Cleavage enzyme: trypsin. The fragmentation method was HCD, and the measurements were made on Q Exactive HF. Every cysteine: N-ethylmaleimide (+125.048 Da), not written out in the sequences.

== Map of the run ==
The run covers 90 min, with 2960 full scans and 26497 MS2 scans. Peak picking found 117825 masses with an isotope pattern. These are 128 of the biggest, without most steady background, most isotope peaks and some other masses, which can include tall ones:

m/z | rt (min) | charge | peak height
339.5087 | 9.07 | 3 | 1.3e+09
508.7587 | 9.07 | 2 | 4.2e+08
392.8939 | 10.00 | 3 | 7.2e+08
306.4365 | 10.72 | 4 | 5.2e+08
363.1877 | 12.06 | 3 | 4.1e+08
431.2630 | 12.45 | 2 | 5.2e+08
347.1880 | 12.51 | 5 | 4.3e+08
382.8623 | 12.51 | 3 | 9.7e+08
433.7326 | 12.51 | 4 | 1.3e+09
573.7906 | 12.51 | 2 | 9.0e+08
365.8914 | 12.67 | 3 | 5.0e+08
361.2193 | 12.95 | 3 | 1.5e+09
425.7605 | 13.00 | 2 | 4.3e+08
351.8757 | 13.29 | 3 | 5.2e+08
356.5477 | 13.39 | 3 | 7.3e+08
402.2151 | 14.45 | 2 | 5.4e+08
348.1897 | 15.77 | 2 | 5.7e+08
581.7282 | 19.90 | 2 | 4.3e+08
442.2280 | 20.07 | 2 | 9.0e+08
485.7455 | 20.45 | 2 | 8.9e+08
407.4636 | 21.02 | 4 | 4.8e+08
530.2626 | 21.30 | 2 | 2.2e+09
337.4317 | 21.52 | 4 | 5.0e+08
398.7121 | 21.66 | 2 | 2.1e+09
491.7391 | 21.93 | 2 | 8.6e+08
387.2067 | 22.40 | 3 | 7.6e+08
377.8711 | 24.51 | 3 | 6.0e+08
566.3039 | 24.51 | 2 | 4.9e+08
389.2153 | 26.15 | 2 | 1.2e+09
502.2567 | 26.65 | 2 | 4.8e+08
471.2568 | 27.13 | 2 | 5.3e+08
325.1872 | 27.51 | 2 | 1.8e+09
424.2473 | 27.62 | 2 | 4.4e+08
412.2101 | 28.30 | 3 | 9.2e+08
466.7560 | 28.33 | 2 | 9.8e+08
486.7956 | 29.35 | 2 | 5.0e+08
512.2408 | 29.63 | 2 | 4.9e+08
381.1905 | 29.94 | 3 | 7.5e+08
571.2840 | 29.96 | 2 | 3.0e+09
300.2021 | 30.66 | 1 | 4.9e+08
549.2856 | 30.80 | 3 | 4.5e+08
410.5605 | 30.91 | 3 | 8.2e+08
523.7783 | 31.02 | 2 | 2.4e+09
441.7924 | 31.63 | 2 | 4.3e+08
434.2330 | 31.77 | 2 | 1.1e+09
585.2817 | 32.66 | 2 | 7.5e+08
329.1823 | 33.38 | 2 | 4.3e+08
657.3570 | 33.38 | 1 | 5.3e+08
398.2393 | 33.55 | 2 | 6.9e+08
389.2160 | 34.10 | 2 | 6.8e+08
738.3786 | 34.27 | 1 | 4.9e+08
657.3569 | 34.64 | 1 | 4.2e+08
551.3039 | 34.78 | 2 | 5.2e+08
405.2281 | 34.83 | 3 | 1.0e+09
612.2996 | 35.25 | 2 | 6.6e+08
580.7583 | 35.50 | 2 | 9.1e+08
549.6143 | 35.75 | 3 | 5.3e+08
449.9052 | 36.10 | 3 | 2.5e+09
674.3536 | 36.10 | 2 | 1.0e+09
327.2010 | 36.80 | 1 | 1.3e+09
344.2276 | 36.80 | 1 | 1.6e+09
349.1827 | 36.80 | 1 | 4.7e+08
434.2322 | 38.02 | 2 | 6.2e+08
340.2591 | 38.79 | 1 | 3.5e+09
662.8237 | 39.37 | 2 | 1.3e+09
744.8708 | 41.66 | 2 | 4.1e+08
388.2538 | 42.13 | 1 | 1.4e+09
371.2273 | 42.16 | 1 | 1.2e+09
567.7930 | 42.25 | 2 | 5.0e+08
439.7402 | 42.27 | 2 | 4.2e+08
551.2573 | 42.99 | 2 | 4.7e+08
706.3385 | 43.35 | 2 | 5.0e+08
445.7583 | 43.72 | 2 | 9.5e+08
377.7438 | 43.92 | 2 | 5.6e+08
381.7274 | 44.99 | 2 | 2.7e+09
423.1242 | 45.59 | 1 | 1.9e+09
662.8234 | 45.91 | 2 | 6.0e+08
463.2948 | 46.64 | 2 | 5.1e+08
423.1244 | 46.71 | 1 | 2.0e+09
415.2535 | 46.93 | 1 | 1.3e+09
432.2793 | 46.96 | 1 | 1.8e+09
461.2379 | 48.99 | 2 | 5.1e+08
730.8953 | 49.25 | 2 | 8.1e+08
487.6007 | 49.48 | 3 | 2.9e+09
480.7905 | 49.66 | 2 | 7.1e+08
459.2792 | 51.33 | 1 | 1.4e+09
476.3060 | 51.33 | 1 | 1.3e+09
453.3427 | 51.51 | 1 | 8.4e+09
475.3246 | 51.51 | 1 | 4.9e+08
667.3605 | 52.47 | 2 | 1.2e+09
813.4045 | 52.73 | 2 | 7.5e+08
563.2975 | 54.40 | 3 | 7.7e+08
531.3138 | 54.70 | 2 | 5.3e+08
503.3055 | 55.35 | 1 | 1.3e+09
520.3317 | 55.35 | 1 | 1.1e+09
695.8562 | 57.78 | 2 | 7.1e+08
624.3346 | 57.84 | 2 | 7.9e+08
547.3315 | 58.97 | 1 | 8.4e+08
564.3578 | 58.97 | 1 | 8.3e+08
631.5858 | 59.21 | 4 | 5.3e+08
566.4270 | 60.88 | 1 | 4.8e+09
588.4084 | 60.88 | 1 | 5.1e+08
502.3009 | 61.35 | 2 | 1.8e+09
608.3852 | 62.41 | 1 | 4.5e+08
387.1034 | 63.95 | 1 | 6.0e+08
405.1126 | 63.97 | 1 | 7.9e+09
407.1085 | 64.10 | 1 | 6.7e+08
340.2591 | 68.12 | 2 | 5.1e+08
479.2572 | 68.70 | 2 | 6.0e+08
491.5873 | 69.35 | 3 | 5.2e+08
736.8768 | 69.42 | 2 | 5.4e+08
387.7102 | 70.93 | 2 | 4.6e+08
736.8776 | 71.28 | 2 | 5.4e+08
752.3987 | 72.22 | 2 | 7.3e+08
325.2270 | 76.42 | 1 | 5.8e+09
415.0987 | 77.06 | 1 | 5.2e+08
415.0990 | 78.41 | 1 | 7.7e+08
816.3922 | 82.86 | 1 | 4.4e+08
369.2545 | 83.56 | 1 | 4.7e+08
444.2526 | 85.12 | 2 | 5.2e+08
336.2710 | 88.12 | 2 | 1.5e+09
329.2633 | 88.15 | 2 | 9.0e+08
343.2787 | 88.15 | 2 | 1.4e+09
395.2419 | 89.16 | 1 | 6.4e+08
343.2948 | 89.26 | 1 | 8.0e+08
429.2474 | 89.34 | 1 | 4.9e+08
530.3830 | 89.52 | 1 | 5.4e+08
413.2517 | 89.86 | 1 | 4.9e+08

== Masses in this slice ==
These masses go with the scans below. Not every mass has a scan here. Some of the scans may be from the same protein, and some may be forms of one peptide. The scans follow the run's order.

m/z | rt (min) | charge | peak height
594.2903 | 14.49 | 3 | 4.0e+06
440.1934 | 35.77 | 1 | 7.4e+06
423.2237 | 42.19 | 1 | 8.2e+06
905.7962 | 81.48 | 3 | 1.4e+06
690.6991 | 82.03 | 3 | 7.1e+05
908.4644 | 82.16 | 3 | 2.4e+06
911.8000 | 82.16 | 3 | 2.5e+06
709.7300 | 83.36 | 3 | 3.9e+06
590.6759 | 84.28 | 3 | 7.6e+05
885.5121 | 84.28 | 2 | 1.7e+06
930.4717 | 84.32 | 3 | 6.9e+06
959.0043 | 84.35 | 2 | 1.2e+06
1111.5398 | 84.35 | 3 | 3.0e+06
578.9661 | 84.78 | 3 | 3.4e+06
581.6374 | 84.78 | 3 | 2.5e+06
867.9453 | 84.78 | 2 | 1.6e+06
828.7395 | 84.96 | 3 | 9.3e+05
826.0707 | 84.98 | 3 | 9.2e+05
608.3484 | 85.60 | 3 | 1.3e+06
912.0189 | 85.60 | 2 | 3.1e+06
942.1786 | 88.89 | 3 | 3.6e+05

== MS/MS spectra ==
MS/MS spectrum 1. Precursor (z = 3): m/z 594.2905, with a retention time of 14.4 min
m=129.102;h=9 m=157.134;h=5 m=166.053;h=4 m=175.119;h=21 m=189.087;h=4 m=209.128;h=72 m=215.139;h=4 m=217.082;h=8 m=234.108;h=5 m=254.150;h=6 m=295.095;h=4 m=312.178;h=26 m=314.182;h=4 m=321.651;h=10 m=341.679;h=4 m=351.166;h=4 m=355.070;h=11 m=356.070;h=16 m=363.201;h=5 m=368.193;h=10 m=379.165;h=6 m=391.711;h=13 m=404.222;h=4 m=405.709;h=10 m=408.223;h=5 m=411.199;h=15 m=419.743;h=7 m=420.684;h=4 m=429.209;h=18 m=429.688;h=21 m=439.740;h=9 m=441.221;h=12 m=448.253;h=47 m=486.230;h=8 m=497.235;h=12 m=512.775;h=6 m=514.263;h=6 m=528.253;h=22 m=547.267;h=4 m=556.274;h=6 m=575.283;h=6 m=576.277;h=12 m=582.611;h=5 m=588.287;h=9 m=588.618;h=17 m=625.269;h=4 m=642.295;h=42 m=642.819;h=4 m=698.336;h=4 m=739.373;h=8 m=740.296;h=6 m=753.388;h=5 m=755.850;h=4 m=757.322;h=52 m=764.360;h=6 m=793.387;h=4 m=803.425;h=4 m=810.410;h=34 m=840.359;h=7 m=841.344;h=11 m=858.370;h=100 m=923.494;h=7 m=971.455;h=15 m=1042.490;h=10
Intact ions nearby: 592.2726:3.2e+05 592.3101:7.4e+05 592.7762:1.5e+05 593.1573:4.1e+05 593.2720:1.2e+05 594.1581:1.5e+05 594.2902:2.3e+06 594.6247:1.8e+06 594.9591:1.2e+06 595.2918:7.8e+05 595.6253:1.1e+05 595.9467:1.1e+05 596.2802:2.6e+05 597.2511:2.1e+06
Proposed sequence: no confident match

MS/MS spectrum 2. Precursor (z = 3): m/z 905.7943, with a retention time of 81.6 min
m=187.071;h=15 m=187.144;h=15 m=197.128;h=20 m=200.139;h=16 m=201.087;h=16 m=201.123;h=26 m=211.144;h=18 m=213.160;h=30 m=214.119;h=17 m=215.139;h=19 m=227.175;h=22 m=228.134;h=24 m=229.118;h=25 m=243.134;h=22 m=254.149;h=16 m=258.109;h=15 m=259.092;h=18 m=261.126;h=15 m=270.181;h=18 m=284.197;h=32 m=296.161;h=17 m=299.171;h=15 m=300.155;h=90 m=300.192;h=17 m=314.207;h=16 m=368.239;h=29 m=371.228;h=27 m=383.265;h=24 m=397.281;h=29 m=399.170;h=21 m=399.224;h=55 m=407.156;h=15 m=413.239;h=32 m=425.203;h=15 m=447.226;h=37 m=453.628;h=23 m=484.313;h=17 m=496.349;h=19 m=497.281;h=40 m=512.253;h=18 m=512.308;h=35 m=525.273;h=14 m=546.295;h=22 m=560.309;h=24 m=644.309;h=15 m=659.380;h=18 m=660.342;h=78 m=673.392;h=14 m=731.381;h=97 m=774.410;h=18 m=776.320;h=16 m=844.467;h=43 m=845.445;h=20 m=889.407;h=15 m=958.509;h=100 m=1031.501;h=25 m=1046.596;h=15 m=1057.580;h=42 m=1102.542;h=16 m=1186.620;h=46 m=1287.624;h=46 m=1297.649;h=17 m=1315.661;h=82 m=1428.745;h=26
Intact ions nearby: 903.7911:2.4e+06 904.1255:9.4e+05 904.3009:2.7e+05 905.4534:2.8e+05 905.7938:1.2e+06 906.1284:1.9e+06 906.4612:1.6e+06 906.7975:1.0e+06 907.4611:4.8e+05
Proposed sequence: VAEVLFDAADANAIEEVNLAYENVK(+8)
Est. probability: 0.99
Ions assigned: y3 at 368.239, y4 at 497.281, y5 at 660.342, y6 at 731.381, y7 at 844.467, y8 at 958.509, y9 at 1057.580, y10 at 1186.620, y11 at 1315.661, y12 at 1428.745, b3 at 300.155, b4 at 399.224, b5 at 512.308, b6 at 659.380, b7 at 774.410, b8 at 845.445, b10 at 1031.501, b11 at 1102.542, b13 at 1287.624, y11-H2O at 1297.649, a4 at 371.228, a5 at 484.313, internal DA at 187.071, internal NL-CO at 200.139, internal AE at 201.087, internal EV-CO at 201.123, internal VL at 213.160, internal VN at 214.119, internal IE-CO at 215.139, internal NL at 228.134, internal EV at 229.118, internal IE at 243.134, internal DAA at 258.109, internal EE at 259.092, internal NAI at 299.171, internal YEN at 407.156, internal AEVL at 413.239, internal LFDA at 447.226

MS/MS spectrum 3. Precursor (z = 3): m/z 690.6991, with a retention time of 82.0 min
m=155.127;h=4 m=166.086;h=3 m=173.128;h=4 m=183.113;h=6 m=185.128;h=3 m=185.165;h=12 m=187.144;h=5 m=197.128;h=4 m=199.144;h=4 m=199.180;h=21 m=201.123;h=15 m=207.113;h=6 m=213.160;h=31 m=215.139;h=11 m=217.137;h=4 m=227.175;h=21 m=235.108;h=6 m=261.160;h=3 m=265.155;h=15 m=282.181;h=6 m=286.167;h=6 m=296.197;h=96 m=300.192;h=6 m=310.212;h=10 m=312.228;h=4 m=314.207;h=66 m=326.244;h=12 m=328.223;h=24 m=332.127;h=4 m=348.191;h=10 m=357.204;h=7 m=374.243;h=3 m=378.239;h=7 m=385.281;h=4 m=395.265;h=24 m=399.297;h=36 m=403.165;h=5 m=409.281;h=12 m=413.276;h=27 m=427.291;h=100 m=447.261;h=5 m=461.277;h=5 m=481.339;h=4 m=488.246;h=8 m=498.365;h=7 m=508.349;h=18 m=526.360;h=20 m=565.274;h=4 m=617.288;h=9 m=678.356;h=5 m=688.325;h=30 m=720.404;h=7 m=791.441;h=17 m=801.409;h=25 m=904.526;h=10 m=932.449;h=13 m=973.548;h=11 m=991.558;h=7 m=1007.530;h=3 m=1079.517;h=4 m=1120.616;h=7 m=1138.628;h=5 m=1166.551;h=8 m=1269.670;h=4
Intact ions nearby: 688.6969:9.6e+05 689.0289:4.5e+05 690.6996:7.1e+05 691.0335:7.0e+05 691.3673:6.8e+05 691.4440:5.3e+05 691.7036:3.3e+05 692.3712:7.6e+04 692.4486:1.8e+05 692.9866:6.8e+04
Proposed sequence: LLVEHQAISFMLAEMAMK(+8)
Est. probability: 0.90
Ions assigned: y1 at 155.127, y2 at 286.167, y3 at 357.204, y4 at 488.246, y5 at 617.288, y6 at 688.325, y7 at 801.409, y8 at 932.449, y9 at 1079.517, y10 at 1166.551, b2 at 227.175, b3 at 326.244, b6 at 720.404, b7 at 791.441, b8 at 904.526, b9 at 991.558, b10 at 1138.628, b11 at 1269.670, b9-H2O at 973.548, b10-H2O at 1120.616, a2 at 199.180, internal AEM at 332.127, internal ISF at 348.191, internal AEMA at 403.165

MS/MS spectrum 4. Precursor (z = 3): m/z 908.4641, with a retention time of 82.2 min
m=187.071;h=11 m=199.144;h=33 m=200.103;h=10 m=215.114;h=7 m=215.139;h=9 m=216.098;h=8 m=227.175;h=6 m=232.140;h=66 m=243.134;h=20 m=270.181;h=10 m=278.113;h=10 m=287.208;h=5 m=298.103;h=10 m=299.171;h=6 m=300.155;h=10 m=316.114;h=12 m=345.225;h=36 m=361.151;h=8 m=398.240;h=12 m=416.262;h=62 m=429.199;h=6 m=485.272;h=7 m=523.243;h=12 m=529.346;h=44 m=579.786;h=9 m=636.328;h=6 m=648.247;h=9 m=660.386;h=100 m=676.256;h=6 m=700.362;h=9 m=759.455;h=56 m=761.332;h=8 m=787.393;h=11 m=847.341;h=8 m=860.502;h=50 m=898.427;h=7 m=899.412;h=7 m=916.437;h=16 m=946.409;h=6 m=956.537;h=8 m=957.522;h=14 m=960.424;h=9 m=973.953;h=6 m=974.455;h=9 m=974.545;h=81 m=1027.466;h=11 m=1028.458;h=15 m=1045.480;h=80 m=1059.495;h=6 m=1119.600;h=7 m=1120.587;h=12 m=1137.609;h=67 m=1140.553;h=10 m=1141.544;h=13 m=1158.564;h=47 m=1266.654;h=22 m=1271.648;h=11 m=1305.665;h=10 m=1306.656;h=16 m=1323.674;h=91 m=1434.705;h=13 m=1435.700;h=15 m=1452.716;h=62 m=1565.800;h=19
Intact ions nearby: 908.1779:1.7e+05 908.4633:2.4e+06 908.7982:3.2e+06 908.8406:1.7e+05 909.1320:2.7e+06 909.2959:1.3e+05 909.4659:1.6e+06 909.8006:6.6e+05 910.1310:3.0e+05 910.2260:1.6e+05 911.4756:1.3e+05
Proposed sequence: VVAQSTNSEEIIEGEYNTVMLAIGR
Est. probability: 0.90
Ions assigned: y2 at 232.140, y3 at 345.225, y4 at 416.262, y5 at 529.346, y6 at 660.386, y7 at 759.455, y8 at 860.502, y9 at 974.545, y10 at 1137.609, y11 at 1266.654, y12 at 1323.674, y13 at 1452.716, y14 at 1565.800, b2 at 199.144, b3 at 270.181, b4 at 398.240, b5 at 485.272, b7 at 700.362, b8 at 787.393, b9 at 916.437, b10 at 1045.480, b11 at 1158.564, b12 at 1271.648, y2-NH3 at 215.114, y9-H2O at 956.537, y9-NH3 at 957.522, y10-H2O at 1119.600, y10-NH3 at 1120.587, y12-H2O at 1305.665, y12-NH3 at 1306.656, y13-H2O at 1434.705, y13-NH3 at 1435.700, b9-H2O at 898.427, b9-NH3 at 899.412, b10-H2O at 1027.466, b10-NH3 at 1028.458, b11-H2O at 1140.553, b11-NH3 at 1141.544, internal EG at 187.071, internal AQ at 200.103, internal EI-CO at 215.139, internal QS at 216.098, internal II at 227.175, internal EI at 243.134, internal YN at 278.113, internal EGE-H2O at 298.103, internal VAQ at 299.171, internal IEG at 300.155, internal EGE at 316.114, internal IEGE at 429.199

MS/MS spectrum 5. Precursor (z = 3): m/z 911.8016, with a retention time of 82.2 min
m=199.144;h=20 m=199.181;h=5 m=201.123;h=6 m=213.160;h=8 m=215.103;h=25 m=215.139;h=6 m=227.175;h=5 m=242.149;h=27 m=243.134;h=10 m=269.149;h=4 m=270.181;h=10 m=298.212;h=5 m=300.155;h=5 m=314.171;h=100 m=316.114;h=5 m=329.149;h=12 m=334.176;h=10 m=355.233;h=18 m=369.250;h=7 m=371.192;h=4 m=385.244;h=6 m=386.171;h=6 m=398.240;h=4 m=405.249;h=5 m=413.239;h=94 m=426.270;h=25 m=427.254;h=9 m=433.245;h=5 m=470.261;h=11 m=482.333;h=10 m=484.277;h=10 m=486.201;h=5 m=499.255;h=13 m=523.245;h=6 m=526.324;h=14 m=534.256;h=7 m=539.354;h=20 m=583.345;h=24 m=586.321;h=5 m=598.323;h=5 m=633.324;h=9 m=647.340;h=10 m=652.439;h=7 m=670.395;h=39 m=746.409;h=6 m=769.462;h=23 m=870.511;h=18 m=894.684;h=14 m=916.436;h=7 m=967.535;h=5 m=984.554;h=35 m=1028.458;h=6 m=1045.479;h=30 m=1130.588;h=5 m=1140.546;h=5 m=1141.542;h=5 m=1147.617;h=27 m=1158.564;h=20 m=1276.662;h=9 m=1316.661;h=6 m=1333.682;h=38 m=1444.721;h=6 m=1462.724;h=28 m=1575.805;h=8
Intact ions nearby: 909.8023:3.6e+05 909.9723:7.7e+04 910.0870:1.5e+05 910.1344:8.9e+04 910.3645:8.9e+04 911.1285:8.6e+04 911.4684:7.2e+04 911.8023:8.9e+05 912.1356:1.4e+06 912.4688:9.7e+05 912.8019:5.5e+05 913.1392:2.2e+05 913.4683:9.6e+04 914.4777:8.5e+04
Relative to scan 4, this peptide measures about 10.01 Da heavier. The peaks in common include scan 4's b2, b3, b4, b9, b10 and b11. Shifted by that mass: scan 4's y2 to 242.149, y3 to 355.233, y4 to 426.270, y5 to 539.354, y6 to 670.395.
Proposed sequence: VVAQSTNSEEIIEGEYNTVMLAIGR(+10)
Est. probability: 0.90
Ions assigned: y2 at 242.149, y3 at 355.233, y4 at 426.270, y5 at 539.354, y6 at 670.395, y7 at 769.462, y8 at 870.511, y9 at 984.554, y10 at 1147.617, y11 at 1276.662, y12 at 1333.682, y13 at 1462.724, y14 at 1575.805, b2 at 199.144, b3 at 270.181, b4 at 398.240, b6 at 586.321, b9 at 916.436, b10 at 1045.479, b11 at 1158.564, y9-NH3 at 967.535, y10-NH3 at 1130.588, y12-NH3 at 1316.661, y13-H2O at 1444.721, b10-NH3 at 1028.458, b11-H2O at 1140.546, b11-NH3 at 1141.542, internal II-CO at 199.181, internal TV at 201.123, internal EI-CO at 215.139, internal II at 227.175, internal EI at 243.134, internal LAI at 298.212, internal IEG at 300.155, internal EGE at 316.114, internal IIEG at 413.239

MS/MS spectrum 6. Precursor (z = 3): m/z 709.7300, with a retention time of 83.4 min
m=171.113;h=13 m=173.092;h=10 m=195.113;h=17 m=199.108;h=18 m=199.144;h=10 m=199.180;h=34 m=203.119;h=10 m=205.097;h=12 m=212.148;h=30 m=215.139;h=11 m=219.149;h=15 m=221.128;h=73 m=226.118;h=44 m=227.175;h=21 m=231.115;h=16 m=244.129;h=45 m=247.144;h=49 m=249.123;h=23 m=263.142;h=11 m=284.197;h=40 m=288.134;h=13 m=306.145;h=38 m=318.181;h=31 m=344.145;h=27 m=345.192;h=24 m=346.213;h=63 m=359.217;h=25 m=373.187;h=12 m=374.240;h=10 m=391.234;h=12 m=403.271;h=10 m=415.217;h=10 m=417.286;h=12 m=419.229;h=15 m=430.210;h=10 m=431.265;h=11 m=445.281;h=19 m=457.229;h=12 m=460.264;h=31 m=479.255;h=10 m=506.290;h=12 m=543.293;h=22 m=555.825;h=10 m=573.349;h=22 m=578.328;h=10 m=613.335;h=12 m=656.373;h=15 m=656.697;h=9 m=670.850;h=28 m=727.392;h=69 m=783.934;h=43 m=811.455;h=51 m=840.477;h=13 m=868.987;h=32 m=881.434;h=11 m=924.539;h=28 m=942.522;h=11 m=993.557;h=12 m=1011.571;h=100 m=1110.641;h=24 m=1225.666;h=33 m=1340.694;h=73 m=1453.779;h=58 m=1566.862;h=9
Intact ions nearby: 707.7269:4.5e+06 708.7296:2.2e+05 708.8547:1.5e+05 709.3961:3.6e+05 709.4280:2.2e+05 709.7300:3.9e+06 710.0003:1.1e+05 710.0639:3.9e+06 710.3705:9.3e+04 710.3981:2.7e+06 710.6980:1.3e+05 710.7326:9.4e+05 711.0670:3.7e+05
Proposed sequence: AATFGLILDDVSLTHLTFGK(+8)
Est. probability: 0.90
Ions assigned: y2 at 212.148, y3 at 359.217, y4 at 460.264, y5 at 573.349, y7 at 811.455, y8 at 924.539, y9 at 1011.571, y9++ at 506.290, y10 at 1110.641, y10++ at 555.825, y11 at 1225.666, y11++ at 613.335, y12 at 1340.694, y12++ at 670.850, y13 at 1453.779, y13++ at 727.392, y14 at 1566.862, y14++ at 783.934, y15++ at 840.477, y16++ at 868.987, y17++ at 942.522, b3 at 244.129, y9-H2O at 993.557, b3-H2O at 226.118, b4-H2O at 373.187, b5-H2O at 430.210, b6-H2O at 543.293, b7-H2O at 656.373, internal GL at 171.113, internal AT at 173.092, internal LI-CO at 199.180, internal FG at 205.097, internal LT at 215.139, internal TF-CO at 221.128, internal LI at 227.175, internal TF-H2O at 231.115, internal TF at 249.123, internal GLI at 284.197, internal TFG-H2O at 288.134, internal TFG at 306.145, internal FGL at 318.181, internal LDD at 344.145, internal DVSL at 415.217, internal TFGL at 419.229, internal FGLI at 431.265, internal ILDD at 457.229

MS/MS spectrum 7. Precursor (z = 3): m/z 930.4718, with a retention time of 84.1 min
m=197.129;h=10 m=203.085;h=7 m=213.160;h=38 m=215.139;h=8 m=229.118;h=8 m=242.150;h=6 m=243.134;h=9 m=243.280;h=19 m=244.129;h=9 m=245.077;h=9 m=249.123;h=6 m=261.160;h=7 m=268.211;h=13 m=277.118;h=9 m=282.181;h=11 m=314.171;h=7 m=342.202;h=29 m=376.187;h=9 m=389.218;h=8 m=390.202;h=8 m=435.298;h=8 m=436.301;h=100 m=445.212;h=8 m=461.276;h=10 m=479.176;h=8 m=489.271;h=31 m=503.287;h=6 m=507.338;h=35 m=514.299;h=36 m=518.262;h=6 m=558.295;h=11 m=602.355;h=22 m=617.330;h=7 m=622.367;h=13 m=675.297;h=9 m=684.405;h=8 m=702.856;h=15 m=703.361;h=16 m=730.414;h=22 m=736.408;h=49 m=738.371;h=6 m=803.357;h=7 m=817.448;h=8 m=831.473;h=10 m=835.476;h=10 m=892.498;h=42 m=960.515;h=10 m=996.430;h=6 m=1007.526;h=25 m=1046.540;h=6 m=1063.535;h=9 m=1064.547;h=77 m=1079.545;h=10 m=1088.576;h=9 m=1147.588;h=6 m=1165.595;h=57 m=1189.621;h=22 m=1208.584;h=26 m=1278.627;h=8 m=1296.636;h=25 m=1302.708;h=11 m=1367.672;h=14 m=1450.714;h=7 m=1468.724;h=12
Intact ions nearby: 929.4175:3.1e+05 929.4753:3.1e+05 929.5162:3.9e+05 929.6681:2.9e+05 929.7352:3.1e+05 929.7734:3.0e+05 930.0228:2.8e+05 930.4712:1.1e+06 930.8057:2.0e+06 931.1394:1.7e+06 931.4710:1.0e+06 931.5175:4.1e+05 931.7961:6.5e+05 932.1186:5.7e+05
Proposed sequence: IVEFLQSFDEITAMTGDGVNDAPALK(+8)
Est. probability: 0.90
Ions assigned: y2 at 268.211, y4 at 436.301, y5 at 507.338, y6 at 622.367, y7 at 736.408, y8 at 835.476, y9 at 892.498, y10 at 1007.526, y11 at 1064.547, y12 at 1165.595, y13 at 1296.636, y14 at 1367.672, y15 at 1468.724, b2 at 213.160, b3 at 342.202, b4 at 489.271, b5 at 602.355, b6 at 730.414, b7 at 817.448, b9 at 1079.545, b10 at 1208.584, y11-H2O at 1046.540, y12-H2O at 1147.588, y13-H2O at 1278.627, y15-H2O at 1450.714, a4 at 461.276, internal IT-H2O at 197.129, internal AM at 203.085, internal IT at 215.139, internal VE at 229.118, internal LQ at 242.150, internal EI at 243.134, internal DE at 245.077, internal EF-CO at 249.123, internal FL at 261.160, internal EF at 277.118, internal PAL at 282.181, internal VEF at 376.187, internal FLQ at 389.218, internal EFL at 390.202, internal SFDE at 479.176, internal EFLQ at 518.262

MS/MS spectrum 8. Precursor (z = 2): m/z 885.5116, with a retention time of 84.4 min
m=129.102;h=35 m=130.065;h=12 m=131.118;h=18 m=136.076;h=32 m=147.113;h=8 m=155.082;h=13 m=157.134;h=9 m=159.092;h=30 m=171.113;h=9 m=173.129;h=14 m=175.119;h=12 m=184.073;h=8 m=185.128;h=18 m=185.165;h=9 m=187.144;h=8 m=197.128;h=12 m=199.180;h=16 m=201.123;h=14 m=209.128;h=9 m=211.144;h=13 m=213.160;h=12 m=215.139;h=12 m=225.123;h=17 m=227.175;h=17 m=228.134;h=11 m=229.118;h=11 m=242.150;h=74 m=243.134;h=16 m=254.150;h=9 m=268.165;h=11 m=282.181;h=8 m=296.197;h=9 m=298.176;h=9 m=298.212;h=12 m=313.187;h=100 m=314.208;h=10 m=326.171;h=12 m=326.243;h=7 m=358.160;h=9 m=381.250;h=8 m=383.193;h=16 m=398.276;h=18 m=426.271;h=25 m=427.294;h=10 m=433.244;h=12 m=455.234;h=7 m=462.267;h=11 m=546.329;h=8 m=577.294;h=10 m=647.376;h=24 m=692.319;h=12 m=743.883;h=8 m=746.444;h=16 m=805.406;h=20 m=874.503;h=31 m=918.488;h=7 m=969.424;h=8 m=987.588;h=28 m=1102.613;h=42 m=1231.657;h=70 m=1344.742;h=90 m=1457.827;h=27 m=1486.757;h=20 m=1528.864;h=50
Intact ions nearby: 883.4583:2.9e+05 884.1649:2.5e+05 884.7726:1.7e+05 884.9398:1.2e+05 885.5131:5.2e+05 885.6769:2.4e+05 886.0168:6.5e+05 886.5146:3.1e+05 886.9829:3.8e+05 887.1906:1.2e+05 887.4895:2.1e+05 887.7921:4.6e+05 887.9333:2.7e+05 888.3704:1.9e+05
Proposed sequence: LQAILEDIQVTLFTR(+10)
Est. probability: 0.90
Ions assigned: y1 at 185.128, y3 at 433.244, y4 at 546.329, y5 at 647.376, y6 at 746.444, y7 at 874.503, y8 at 987.588, y9 at 1102.613, y10 at 1231.657, y11 at 1344.742, y12 at 1457.827, y13 at 1528.864, b2 at 242.150, b3 at 313.187, b4 at 426.271, y2-H2O at 268.165, b2-NH3 at 225.123, a4 at 398.276, internal VT-CO at 173.129, internal TL-CO at 187.144, internal TL-H2O at 197.128, internal IL-CO at 199.180, internal VT at 201.123, internal TL at 215.139, internal IL at 227.175, internal QV at 228.134, internal DI at 229.118, internal LE at 243.134, internal VTL-H2O at 296.197, internal AIL at 298.212, internal VTL at 314.208, internal LED at 358.160

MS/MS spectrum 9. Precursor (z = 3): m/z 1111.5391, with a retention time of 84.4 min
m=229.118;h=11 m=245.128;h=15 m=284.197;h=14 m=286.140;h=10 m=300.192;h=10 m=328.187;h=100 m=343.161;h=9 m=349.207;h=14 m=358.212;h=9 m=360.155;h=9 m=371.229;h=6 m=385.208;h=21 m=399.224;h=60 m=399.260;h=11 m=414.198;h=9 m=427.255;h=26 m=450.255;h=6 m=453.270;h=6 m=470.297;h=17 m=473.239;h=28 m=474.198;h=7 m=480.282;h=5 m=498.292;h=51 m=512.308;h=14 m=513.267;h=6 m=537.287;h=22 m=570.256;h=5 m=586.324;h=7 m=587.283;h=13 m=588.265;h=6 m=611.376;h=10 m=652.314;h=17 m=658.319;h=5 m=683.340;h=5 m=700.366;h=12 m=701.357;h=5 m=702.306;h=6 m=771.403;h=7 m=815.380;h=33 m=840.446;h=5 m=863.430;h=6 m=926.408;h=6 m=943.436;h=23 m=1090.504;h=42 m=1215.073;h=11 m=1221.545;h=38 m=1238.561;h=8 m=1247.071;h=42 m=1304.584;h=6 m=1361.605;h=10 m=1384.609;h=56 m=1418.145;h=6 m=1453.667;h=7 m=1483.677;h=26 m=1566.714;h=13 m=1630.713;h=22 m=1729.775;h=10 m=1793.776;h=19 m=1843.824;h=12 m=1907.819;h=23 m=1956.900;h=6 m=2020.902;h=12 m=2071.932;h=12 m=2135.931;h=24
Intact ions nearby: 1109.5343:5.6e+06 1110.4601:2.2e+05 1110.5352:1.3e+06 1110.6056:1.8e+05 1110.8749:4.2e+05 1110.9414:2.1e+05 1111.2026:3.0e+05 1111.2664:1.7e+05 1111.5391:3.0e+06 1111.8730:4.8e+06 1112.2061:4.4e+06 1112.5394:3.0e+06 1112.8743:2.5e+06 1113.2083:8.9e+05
Proposed sequence: VDIVAINDPFIDLNYM(ox)VYMFQYDSTHGK(+8)
Est. probability: 0.90
Ions assigned: y3 at 349.207, y4 at 450.255, y5 at 537.287, y6 at 652.314, y7 at 815.380, y8 at 943.436, y9 at 1090.504, y10 at 1221.545, y11 at 1384.609, y12 at 1483.677, y13 at 1630.713, y14 at 1793.776, y15 at 1907.819, y16 at 2020.902, y17 at 2135.931, y20++ at 1247.071, y21++ at 1304.584, y22++ at 1361.605, y23++ at 1418.145, y24++ at 1453.667, b3 at 328.187, b4 at 427.255, b5 at 498.292, b6 at 611.376, b8 at 840.446, y8-NH3 at 926.408, y13-CH4SO at 1566.714, y14-CH4SO at 1729.775, y15-CH4SO at 1843.824, y16-CH4SO at 1956.900, y17-CH4SO at 2071.932, y20-CH4SO++ at 1215.073, y20-NH3++ at 1238.561, b5-H2O at 480.282, a3 at 300.192, a4 at 399.260, a5 at 470.297, internal DI at 229.118, internal PF at 245.128, internal IVA at 284.197, internal IND at 343.161, internal PFI at 358.212, internal DPF at 360.155, internal DIVA at 399.224, internal AIND at 414.198, internal DPFI at 473.239, internal NDPF at 474.198, internal PFIDL at 586.324, internal PFIDLN at 700.366

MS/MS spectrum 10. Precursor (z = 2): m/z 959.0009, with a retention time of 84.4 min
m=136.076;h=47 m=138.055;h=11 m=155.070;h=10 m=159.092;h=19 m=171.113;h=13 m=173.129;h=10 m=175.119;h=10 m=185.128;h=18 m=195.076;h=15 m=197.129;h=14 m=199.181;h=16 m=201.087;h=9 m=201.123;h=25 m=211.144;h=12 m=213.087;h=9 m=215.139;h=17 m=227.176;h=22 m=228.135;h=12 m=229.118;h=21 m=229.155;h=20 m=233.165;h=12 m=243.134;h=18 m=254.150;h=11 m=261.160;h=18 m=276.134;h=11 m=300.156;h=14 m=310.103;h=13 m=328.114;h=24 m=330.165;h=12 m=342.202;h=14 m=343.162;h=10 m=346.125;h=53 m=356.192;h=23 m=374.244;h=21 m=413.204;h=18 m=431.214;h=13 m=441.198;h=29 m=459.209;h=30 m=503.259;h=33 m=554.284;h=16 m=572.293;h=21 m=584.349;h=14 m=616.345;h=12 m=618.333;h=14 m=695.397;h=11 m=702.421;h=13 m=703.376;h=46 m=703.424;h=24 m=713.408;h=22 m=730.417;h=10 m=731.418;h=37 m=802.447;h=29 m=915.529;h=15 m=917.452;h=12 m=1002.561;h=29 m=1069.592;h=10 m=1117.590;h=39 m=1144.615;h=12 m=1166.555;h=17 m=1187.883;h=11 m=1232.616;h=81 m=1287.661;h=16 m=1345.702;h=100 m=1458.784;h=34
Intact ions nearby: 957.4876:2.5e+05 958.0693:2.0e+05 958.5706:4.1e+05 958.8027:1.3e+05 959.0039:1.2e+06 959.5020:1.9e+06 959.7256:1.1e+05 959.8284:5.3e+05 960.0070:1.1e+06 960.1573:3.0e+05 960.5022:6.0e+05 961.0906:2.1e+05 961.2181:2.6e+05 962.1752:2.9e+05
Proposed sequence: ETDLLLDDSLVSIFGNR(+10)
Est. probability: 0.99
Ions assigned: y1 at 185.128, y3 at 356.192, y4 at 503.259, y5 at 616.345, y6 at 703.376, y7 at 802.447, y8 at 915.529, y9 at 1002.561, y10 at 1117.590, y11 at 1232.616, y12 at 1345.702, y13 at 1458.784, b3 at 346.125, b4 at 459.209, b5 at 572.293, b2-H2O at 213.087, b3-H2O at 328.114, b4-H2O at 441.198, b5-H2O at 554.284, a4 at 431.214, internal SL-CO at 173.129, internal LL-CO at 199.181, internal SL at 201.123, internal LL at 227.176, internal DL at 229.118, internal IF-CO at 233.165, internal IF at 261.160, internal TDL at 330.165, internal DLL at 342.202

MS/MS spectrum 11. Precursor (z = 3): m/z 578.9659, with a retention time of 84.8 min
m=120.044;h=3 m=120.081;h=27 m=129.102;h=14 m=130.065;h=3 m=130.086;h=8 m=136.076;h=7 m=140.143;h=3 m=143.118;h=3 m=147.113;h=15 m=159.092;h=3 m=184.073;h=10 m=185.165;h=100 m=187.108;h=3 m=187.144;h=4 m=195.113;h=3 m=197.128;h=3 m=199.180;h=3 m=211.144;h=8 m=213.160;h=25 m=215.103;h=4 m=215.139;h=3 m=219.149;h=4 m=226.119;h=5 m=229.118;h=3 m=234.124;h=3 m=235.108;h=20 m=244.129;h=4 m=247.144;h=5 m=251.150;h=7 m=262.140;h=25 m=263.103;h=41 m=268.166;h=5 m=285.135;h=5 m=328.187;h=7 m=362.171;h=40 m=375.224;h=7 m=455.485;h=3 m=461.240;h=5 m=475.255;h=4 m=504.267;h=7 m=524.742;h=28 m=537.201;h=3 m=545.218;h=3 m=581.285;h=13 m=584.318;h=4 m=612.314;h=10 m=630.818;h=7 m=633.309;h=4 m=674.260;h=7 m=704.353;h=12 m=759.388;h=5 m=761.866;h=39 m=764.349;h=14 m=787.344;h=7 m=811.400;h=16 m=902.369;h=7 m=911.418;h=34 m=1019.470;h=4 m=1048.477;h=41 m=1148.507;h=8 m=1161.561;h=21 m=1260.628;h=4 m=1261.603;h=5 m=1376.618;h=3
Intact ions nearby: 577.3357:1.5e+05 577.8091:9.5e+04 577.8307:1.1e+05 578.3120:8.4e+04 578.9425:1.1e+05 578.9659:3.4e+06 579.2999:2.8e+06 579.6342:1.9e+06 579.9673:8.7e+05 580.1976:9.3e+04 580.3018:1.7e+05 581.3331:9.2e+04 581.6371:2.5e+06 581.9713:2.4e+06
Proposed sequence: LVDFVIHFMEEIDK
Est. probability: 0.99
Ions assigned: y1 at 147.113, y2 at 262.140, y3 at 375.224, y4 at 504.267, y5 at 633.309, y6 at 764.349, y7 at 911.418, y8 at 1048.477, y8++ at 524.742, y9 at 1161.561, y9++ at 581.285, y10 at 1260.628, y10++ at 630.818, y11++ at 704.353, y12++ at 761.866, y13++ at 811.400, b2 at 213.160, b3 at 328.187, b4 at 475.255, y1-H2O at 129.102, y1-NH3 at 130.086, y2-H2O at 244.129, a2 at 185.165, internal VD-CO at 187.108, internal VD at 215.103, internal FV-CO at 219.149, internal ID at 229.118, internal DF-CO at 235.108, internal FV at 247.144, internal IH at 251.150, internal DF at 263.103, internal HF at 285.135, internal VDF at 362.171, internal VDFV at 461.240, internal FMEE at 537.201, internal HFME at 545.218, imm(F) at 120.081

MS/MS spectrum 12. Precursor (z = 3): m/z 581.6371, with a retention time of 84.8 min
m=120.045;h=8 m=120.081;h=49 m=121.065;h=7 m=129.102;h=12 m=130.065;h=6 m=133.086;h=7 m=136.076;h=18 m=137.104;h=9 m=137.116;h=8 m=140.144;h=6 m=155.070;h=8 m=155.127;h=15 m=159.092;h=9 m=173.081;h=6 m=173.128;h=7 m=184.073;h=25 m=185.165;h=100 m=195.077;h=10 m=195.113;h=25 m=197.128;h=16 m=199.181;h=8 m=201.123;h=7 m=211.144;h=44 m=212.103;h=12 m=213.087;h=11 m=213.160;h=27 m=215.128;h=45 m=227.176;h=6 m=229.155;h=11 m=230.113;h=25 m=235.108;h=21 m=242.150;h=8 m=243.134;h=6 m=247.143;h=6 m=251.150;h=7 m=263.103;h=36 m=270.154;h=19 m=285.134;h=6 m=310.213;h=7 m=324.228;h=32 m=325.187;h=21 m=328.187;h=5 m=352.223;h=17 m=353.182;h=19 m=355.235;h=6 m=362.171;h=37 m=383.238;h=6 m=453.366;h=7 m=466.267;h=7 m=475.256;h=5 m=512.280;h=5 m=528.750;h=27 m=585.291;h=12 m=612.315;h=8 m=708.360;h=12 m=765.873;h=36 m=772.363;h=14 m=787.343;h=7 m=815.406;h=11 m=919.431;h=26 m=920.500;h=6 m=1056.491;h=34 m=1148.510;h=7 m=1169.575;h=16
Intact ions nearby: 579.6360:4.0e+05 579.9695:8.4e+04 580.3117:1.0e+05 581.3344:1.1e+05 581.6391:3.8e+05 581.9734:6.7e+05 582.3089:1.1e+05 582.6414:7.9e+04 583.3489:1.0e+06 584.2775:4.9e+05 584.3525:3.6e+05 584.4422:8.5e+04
Compared with scan 11, this peptide measures about 8.01 Da heavier. Shared peaks include scan 11's b2, b3 and b4. Moved by the same mass: that scan's y1 to 155.127, y2 to 270.154, y3 to 383.238, y4 to 512.280, y6 to 772.363.
Proposed sequence: LVDFVIHFMEEIDK(+8)
Est. probability: 0.99
Ions assigned: y1 at 155.127, y2 at 270.154, y3 at 383.238, y4 at 512.280, y6 at 772.363, y7 at 919.431, y8 at 1056.491, y8++ at 528.750, y9 at 1169.575, y9++ at 585.291, y11++ at 708.360, y12++ at 765.873, y13++ at 815.406, b2 at 213.160, b3 at 328.187, b4 at 475.256, y1-H2O at 137.116, a2 at 185.165, internal DF-CO at 235.108, internal EI at 243.134, internal FV at 247.143, internal IH at 251.150, internal DF at 263.103, internal HF at 285.134, internal VDF at 362.171, imm(F) at 120.081

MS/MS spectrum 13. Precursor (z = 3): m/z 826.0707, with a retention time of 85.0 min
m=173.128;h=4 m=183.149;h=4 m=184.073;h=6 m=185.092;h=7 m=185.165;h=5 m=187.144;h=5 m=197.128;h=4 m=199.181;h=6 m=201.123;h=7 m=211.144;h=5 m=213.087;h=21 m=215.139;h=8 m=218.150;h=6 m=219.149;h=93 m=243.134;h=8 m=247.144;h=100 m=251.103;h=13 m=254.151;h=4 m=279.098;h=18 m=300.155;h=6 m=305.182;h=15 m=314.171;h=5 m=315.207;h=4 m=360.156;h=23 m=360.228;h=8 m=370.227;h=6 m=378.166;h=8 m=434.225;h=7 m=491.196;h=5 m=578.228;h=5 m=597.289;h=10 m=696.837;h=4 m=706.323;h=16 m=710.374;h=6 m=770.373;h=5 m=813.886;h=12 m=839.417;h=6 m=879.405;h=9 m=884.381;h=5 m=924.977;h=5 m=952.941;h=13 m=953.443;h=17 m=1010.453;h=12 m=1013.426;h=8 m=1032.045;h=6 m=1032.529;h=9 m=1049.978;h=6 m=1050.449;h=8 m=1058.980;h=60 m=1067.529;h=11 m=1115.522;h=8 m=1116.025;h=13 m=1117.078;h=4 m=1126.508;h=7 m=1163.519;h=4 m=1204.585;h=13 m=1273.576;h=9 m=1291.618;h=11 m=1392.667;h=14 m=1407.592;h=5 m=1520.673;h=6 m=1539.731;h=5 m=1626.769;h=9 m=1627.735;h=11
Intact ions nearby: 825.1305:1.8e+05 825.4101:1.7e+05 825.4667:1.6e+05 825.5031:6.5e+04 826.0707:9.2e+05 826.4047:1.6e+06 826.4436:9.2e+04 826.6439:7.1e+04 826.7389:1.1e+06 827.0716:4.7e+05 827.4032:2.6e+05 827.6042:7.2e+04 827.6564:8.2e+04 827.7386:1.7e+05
Proposed sequence: FVIPDFMSFTSHIDELYESAK
Est. probability: 0.90
Ions assigned: y2 at 218.150, y3 at 305.182, y4 at 434.225, y5 at 597.289, y6 at 710.374, y7 at 839.417, y9 at 1067.529, y10 at 1204.585, y11 at 1291.618, y12 at 1392.667, y12++ at 696.837, y13 at 1539.731, y13++ at 770.373, y14 at 1626.769, y14++ at 813.886, y15++ at 879.405, y16++ at 952.941, y17++ at 1010.453, y18++ at 1058.980, y18+++ at 706.323, y19++ at 1115.522, b2 at 247.144, b3 at 360.228, y2-NH3 at 201.123, y18-H2O++ at 1049.978, a2 at 219.149, internal IP-CO at 183.149, internal PD-CO at 185.092, internal IP at 211.144, internal PD at 213.087, internal EL-CO at 215.139, internal EL at 243.134, internal PDF at 360.156, internal PDFM at 491.196, internal PDFMS at 578.228, y16++ iso1 at 953.443, y19++ iso1 at 1116.025

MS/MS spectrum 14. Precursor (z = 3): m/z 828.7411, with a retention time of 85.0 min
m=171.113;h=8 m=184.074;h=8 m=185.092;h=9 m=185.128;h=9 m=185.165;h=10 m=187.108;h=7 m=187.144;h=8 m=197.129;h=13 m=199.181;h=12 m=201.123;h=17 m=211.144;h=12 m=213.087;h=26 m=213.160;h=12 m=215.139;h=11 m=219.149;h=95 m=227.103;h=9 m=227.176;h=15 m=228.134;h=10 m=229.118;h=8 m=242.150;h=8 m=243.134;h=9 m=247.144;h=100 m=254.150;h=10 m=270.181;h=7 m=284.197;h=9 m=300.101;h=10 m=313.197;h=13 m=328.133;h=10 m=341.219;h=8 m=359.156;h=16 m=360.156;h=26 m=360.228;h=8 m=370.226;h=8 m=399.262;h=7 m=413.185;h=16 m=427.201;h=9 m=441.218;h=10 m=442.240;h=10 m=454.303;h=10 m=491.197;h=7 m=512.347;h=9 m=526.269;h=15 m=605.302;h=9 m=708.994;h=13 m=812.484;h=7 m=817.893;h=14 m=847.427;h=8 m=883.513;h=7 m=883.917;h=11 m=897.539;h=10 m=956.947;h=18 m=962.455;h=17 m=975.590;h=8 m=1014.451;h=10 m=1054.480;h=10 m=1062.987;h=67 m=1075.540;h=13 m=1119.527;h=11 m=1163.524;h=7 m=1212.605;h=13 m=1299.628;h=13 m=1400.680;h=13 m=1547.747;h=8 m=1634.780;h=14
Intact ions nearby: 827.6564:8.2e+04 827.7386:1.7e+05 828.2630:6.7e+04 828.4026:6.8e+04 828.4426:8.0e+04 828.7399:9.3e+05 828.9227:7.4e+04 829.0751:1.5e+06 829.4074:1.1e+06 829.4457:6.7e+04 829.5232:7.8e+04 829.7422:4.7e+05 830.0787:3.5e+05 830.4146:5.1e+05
Compared with scan 13, this peptide measures about 8.01 Da heavier. Recurring here: scan 13's b2 and b3. Shifted by that mass: that scan's y3 to 313.197, y4 to 442.240, y5 to 605.302, y7 to 847.427, y9 to 1075.540.
Proposed sequence: FVIPDFMSFTSHIDELYESAK(+8)
Est. probability: 0.90
Ions assigned: y3 at 313.197, y4 at 442.240, y5 at 605.302, y7 at 847.427, y8 at 962.455, y9 at 1075.540, y10 at 1212.605, y11 at 1299.628, y12 at 1400.680, y13 at 1547.747, y14 at 1634.780, y14++ at 817.893, y16++ at 956.947, y18++ at 1062.987, y18+++ at 708.994, y19++ at 1119.527, b2 at 247.144, b3 at 360.228, b15++ at 883.917, y18-NH3++ at 1054.480, a2 at 219.149, internal PD-CO at 185.092, internal VI-CO at 185.165, internal ID-CO at 201.123, internal IP at 211.144, internal PD at 213.087, internal VI at 213.160, internal EL-CO at 215.139, internal ID at 229.118, internal EL at 243.134, internal PDF at 360.156, internal PDFM at 491.197

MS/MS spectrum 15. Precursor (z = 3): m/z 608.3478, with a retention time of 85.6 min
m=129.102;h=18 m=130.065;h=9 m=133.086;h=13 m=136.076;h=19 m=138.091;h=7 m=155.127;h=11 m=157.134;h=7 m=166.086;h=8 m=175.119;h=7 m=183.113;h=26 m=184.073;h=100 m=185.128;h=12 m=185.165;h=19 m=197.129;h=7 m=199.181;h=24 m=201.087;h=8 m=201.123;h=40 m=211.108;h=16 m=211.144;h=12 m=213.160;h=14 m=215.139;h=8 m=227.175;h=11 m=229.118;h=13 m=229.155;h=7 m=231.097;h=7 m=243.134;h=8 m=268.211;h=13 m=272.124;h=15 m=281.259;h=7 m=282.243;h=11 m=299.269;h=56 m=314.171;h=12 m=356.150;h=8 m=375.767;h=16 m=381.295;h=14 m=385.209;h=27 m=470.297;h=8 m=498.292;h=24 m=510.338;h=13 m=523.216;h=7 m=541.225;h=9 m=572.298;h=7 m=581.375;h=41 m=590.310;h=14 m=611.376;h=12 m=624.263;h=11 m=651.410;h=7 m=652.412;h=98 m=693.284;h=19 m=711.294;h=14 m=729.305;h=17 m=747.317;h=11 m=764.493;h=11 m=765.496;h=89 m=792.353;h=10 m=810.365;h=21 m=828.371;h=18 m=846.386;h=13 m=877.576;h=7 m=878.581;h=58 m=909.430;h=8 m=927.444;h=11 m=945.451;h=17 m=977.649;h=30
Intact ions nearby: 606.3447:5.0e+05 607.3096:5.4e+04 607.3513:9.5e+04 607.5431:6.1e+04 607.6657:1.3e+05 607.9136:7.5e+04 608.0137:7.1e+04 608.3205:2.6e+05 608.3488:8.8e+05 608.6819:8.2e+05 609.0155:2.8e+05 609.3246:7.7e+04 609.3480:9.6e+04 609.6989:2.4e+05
Proposed sequence: EVGDGTTSVVIIAAELLK(+8)
Est. probability: 0.99
Ions assigned: y1 at 155.127, y2 at 268.211, y3 at 381.295, y4 at 510.338, y5 at 581.375, y6 at 652.412, y7 at 765.496, y8 at 878.581, y9 at 977.649, b2 at 229.118, b8 at 747.317, b9 at 846.386, b10 at 945.451, b2-H2O at 211.108, b6-H2O at 541.225, b8-H2O at 729.305, b9-H2O at 828.371, b10-H2O at 927.444, a2 at 201.123, internal IA-CO at 157.134, internal IA at 185.128, internal VI-CO at 185.165, internal II-CO at 199.181, internal AE at 201.087, internal VI at 213.160, internal EL-CO at 215.139, internal II at 227.175, internal EL at 243.134, internal VGD at 272.124, internal AEL at 314.171, internal IAAE at 385.209

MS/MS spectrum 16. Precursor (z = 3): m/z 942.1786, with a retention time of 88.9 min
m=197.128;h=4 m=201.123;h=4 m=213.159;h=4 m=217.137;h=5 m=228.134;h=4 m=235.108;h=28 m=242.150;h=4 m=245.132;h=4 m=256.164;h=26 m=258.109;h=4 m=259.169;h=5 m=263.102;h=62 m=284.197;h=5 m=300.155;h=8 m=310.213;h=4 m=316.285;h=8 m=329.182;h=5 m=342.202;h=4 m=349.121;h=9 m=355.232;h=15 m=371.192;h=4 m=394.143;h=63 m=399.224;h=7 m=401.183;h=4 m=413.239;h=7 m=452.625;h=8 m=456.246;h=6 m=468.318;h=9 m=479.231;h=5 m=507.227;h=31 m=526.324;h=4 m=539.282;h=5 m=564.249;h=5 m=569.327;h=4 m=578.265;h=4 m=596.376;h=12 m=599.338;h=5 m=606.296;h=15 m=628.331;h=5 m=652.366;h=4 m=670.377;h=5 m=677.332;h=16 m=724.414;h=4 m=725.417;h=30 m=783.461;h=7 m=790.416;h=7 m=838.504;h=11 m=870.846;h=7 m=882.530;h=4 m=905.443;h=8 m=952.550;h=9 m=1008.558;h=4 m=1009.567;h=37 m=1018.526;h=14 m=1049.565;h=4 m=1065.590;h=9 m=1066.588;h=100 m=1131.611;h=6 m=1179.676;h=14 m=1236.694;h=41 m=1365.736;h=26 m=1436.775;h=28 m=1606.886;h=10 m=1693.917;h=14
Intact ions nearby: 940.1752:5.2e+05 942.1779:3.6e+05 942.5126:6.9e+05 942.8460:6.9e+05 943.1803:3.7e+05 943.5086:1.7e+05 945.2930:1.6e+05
Proposed sequence: DFMIVALDLLSGLAEGLGGNIEQLVAR(+10)
Est. probability: 0.99
Ions assigned: y2 at 256.164, y3 at 355.232, y4 at 468.318, y5 at 596.376, y6 at 725.417, y7 at 838.504, y8 at 952.550, y9 at 1009.567, y10 at 1066.588, y11 at 1179.676, y12 at 1236.694, y13 at 1365.736, y14 at 1436.775, y16 at 1606.886, y17 at 1693.917, b2 at 263.102, b3 at 394.143, b4 at 507.227, b5 at 606.296, b6 at 677.332, b7 at 790.416, b8 at 905.443, b9 at 1018.526, b10 at 1131.611, y10-NH3 at 1049.565, y21-H2O++ at 1065.590, a2 at 235.108, a4 at 479.231, internal LS at 201.123, internal IV at 213.159, internal MI-CO at 217.137, internal NI at 228.134, internal QL at 242.150, internal MI at 245.132, internal EQ at 258.109, internal IVA at 284.197, internal ALD at 300.155, internal SGLA at 329.182, internal LDL at 342.202, internal IEQ at 371.192, internal VALD at 399.224, internal ALDL at 413.239

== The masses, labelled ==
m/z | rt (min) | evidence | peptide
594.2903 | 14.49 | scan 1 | not assigned
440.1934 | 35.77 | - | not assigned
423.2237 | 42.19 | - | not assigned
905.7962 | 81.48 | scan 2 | VAEVLFDAADANAIEEVNLAYENVK(+8)
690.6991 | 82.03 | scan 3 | LLVEHQAISFMLAEMAMK(+8)
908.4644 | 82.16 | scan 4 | VVAQSTNSEEIIEGEYNTVMLAIGR
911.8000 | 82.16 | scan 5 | VVAQSTNSEEIIEGEYNTVMLAIGR(+10)
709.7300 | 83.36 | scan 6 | AATFGLILDDVSLTHLTFGK(+8)
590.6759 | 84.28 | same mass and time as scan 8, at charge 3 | LQAILEDIQVTLFTR(+10)
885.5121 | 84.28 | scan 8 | LQAILEDIQVTLFTR(+10)
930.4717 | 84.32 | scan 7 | IVEFLQSFDEITAMTGDGVNDAPALK(+8)
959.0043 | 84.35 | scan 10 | ETDLLLDDSLVSIFGNR(+10)
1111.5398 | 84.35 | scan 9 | VDIVAINDPFIDLNYM(ox)VYMFQYDSTHGK(+8)
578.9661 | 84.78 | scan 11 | LVDFVIHFMEEIDK
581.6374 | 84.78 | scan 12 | LVDFVIHFMEEIDK(+8)
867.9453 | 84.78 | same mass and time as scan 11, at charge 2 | LVDFVIHFMEEIDK
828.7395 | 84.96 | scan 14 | FVIPDFMSFTSHIDELYESAK(+8)
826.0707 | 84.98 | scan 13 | FVIPDFMSFTSHIDELYESAK
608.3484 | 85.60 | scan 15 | EVGDGTTSVVIIAAELLK(+8)
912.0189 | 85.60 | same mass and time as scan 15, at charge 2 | EVGDGTTSVVIIAAELLK(+8)
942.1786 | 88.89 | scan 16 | DFMIVALDLLSGLAEGLGGNIEQLVAR(+10)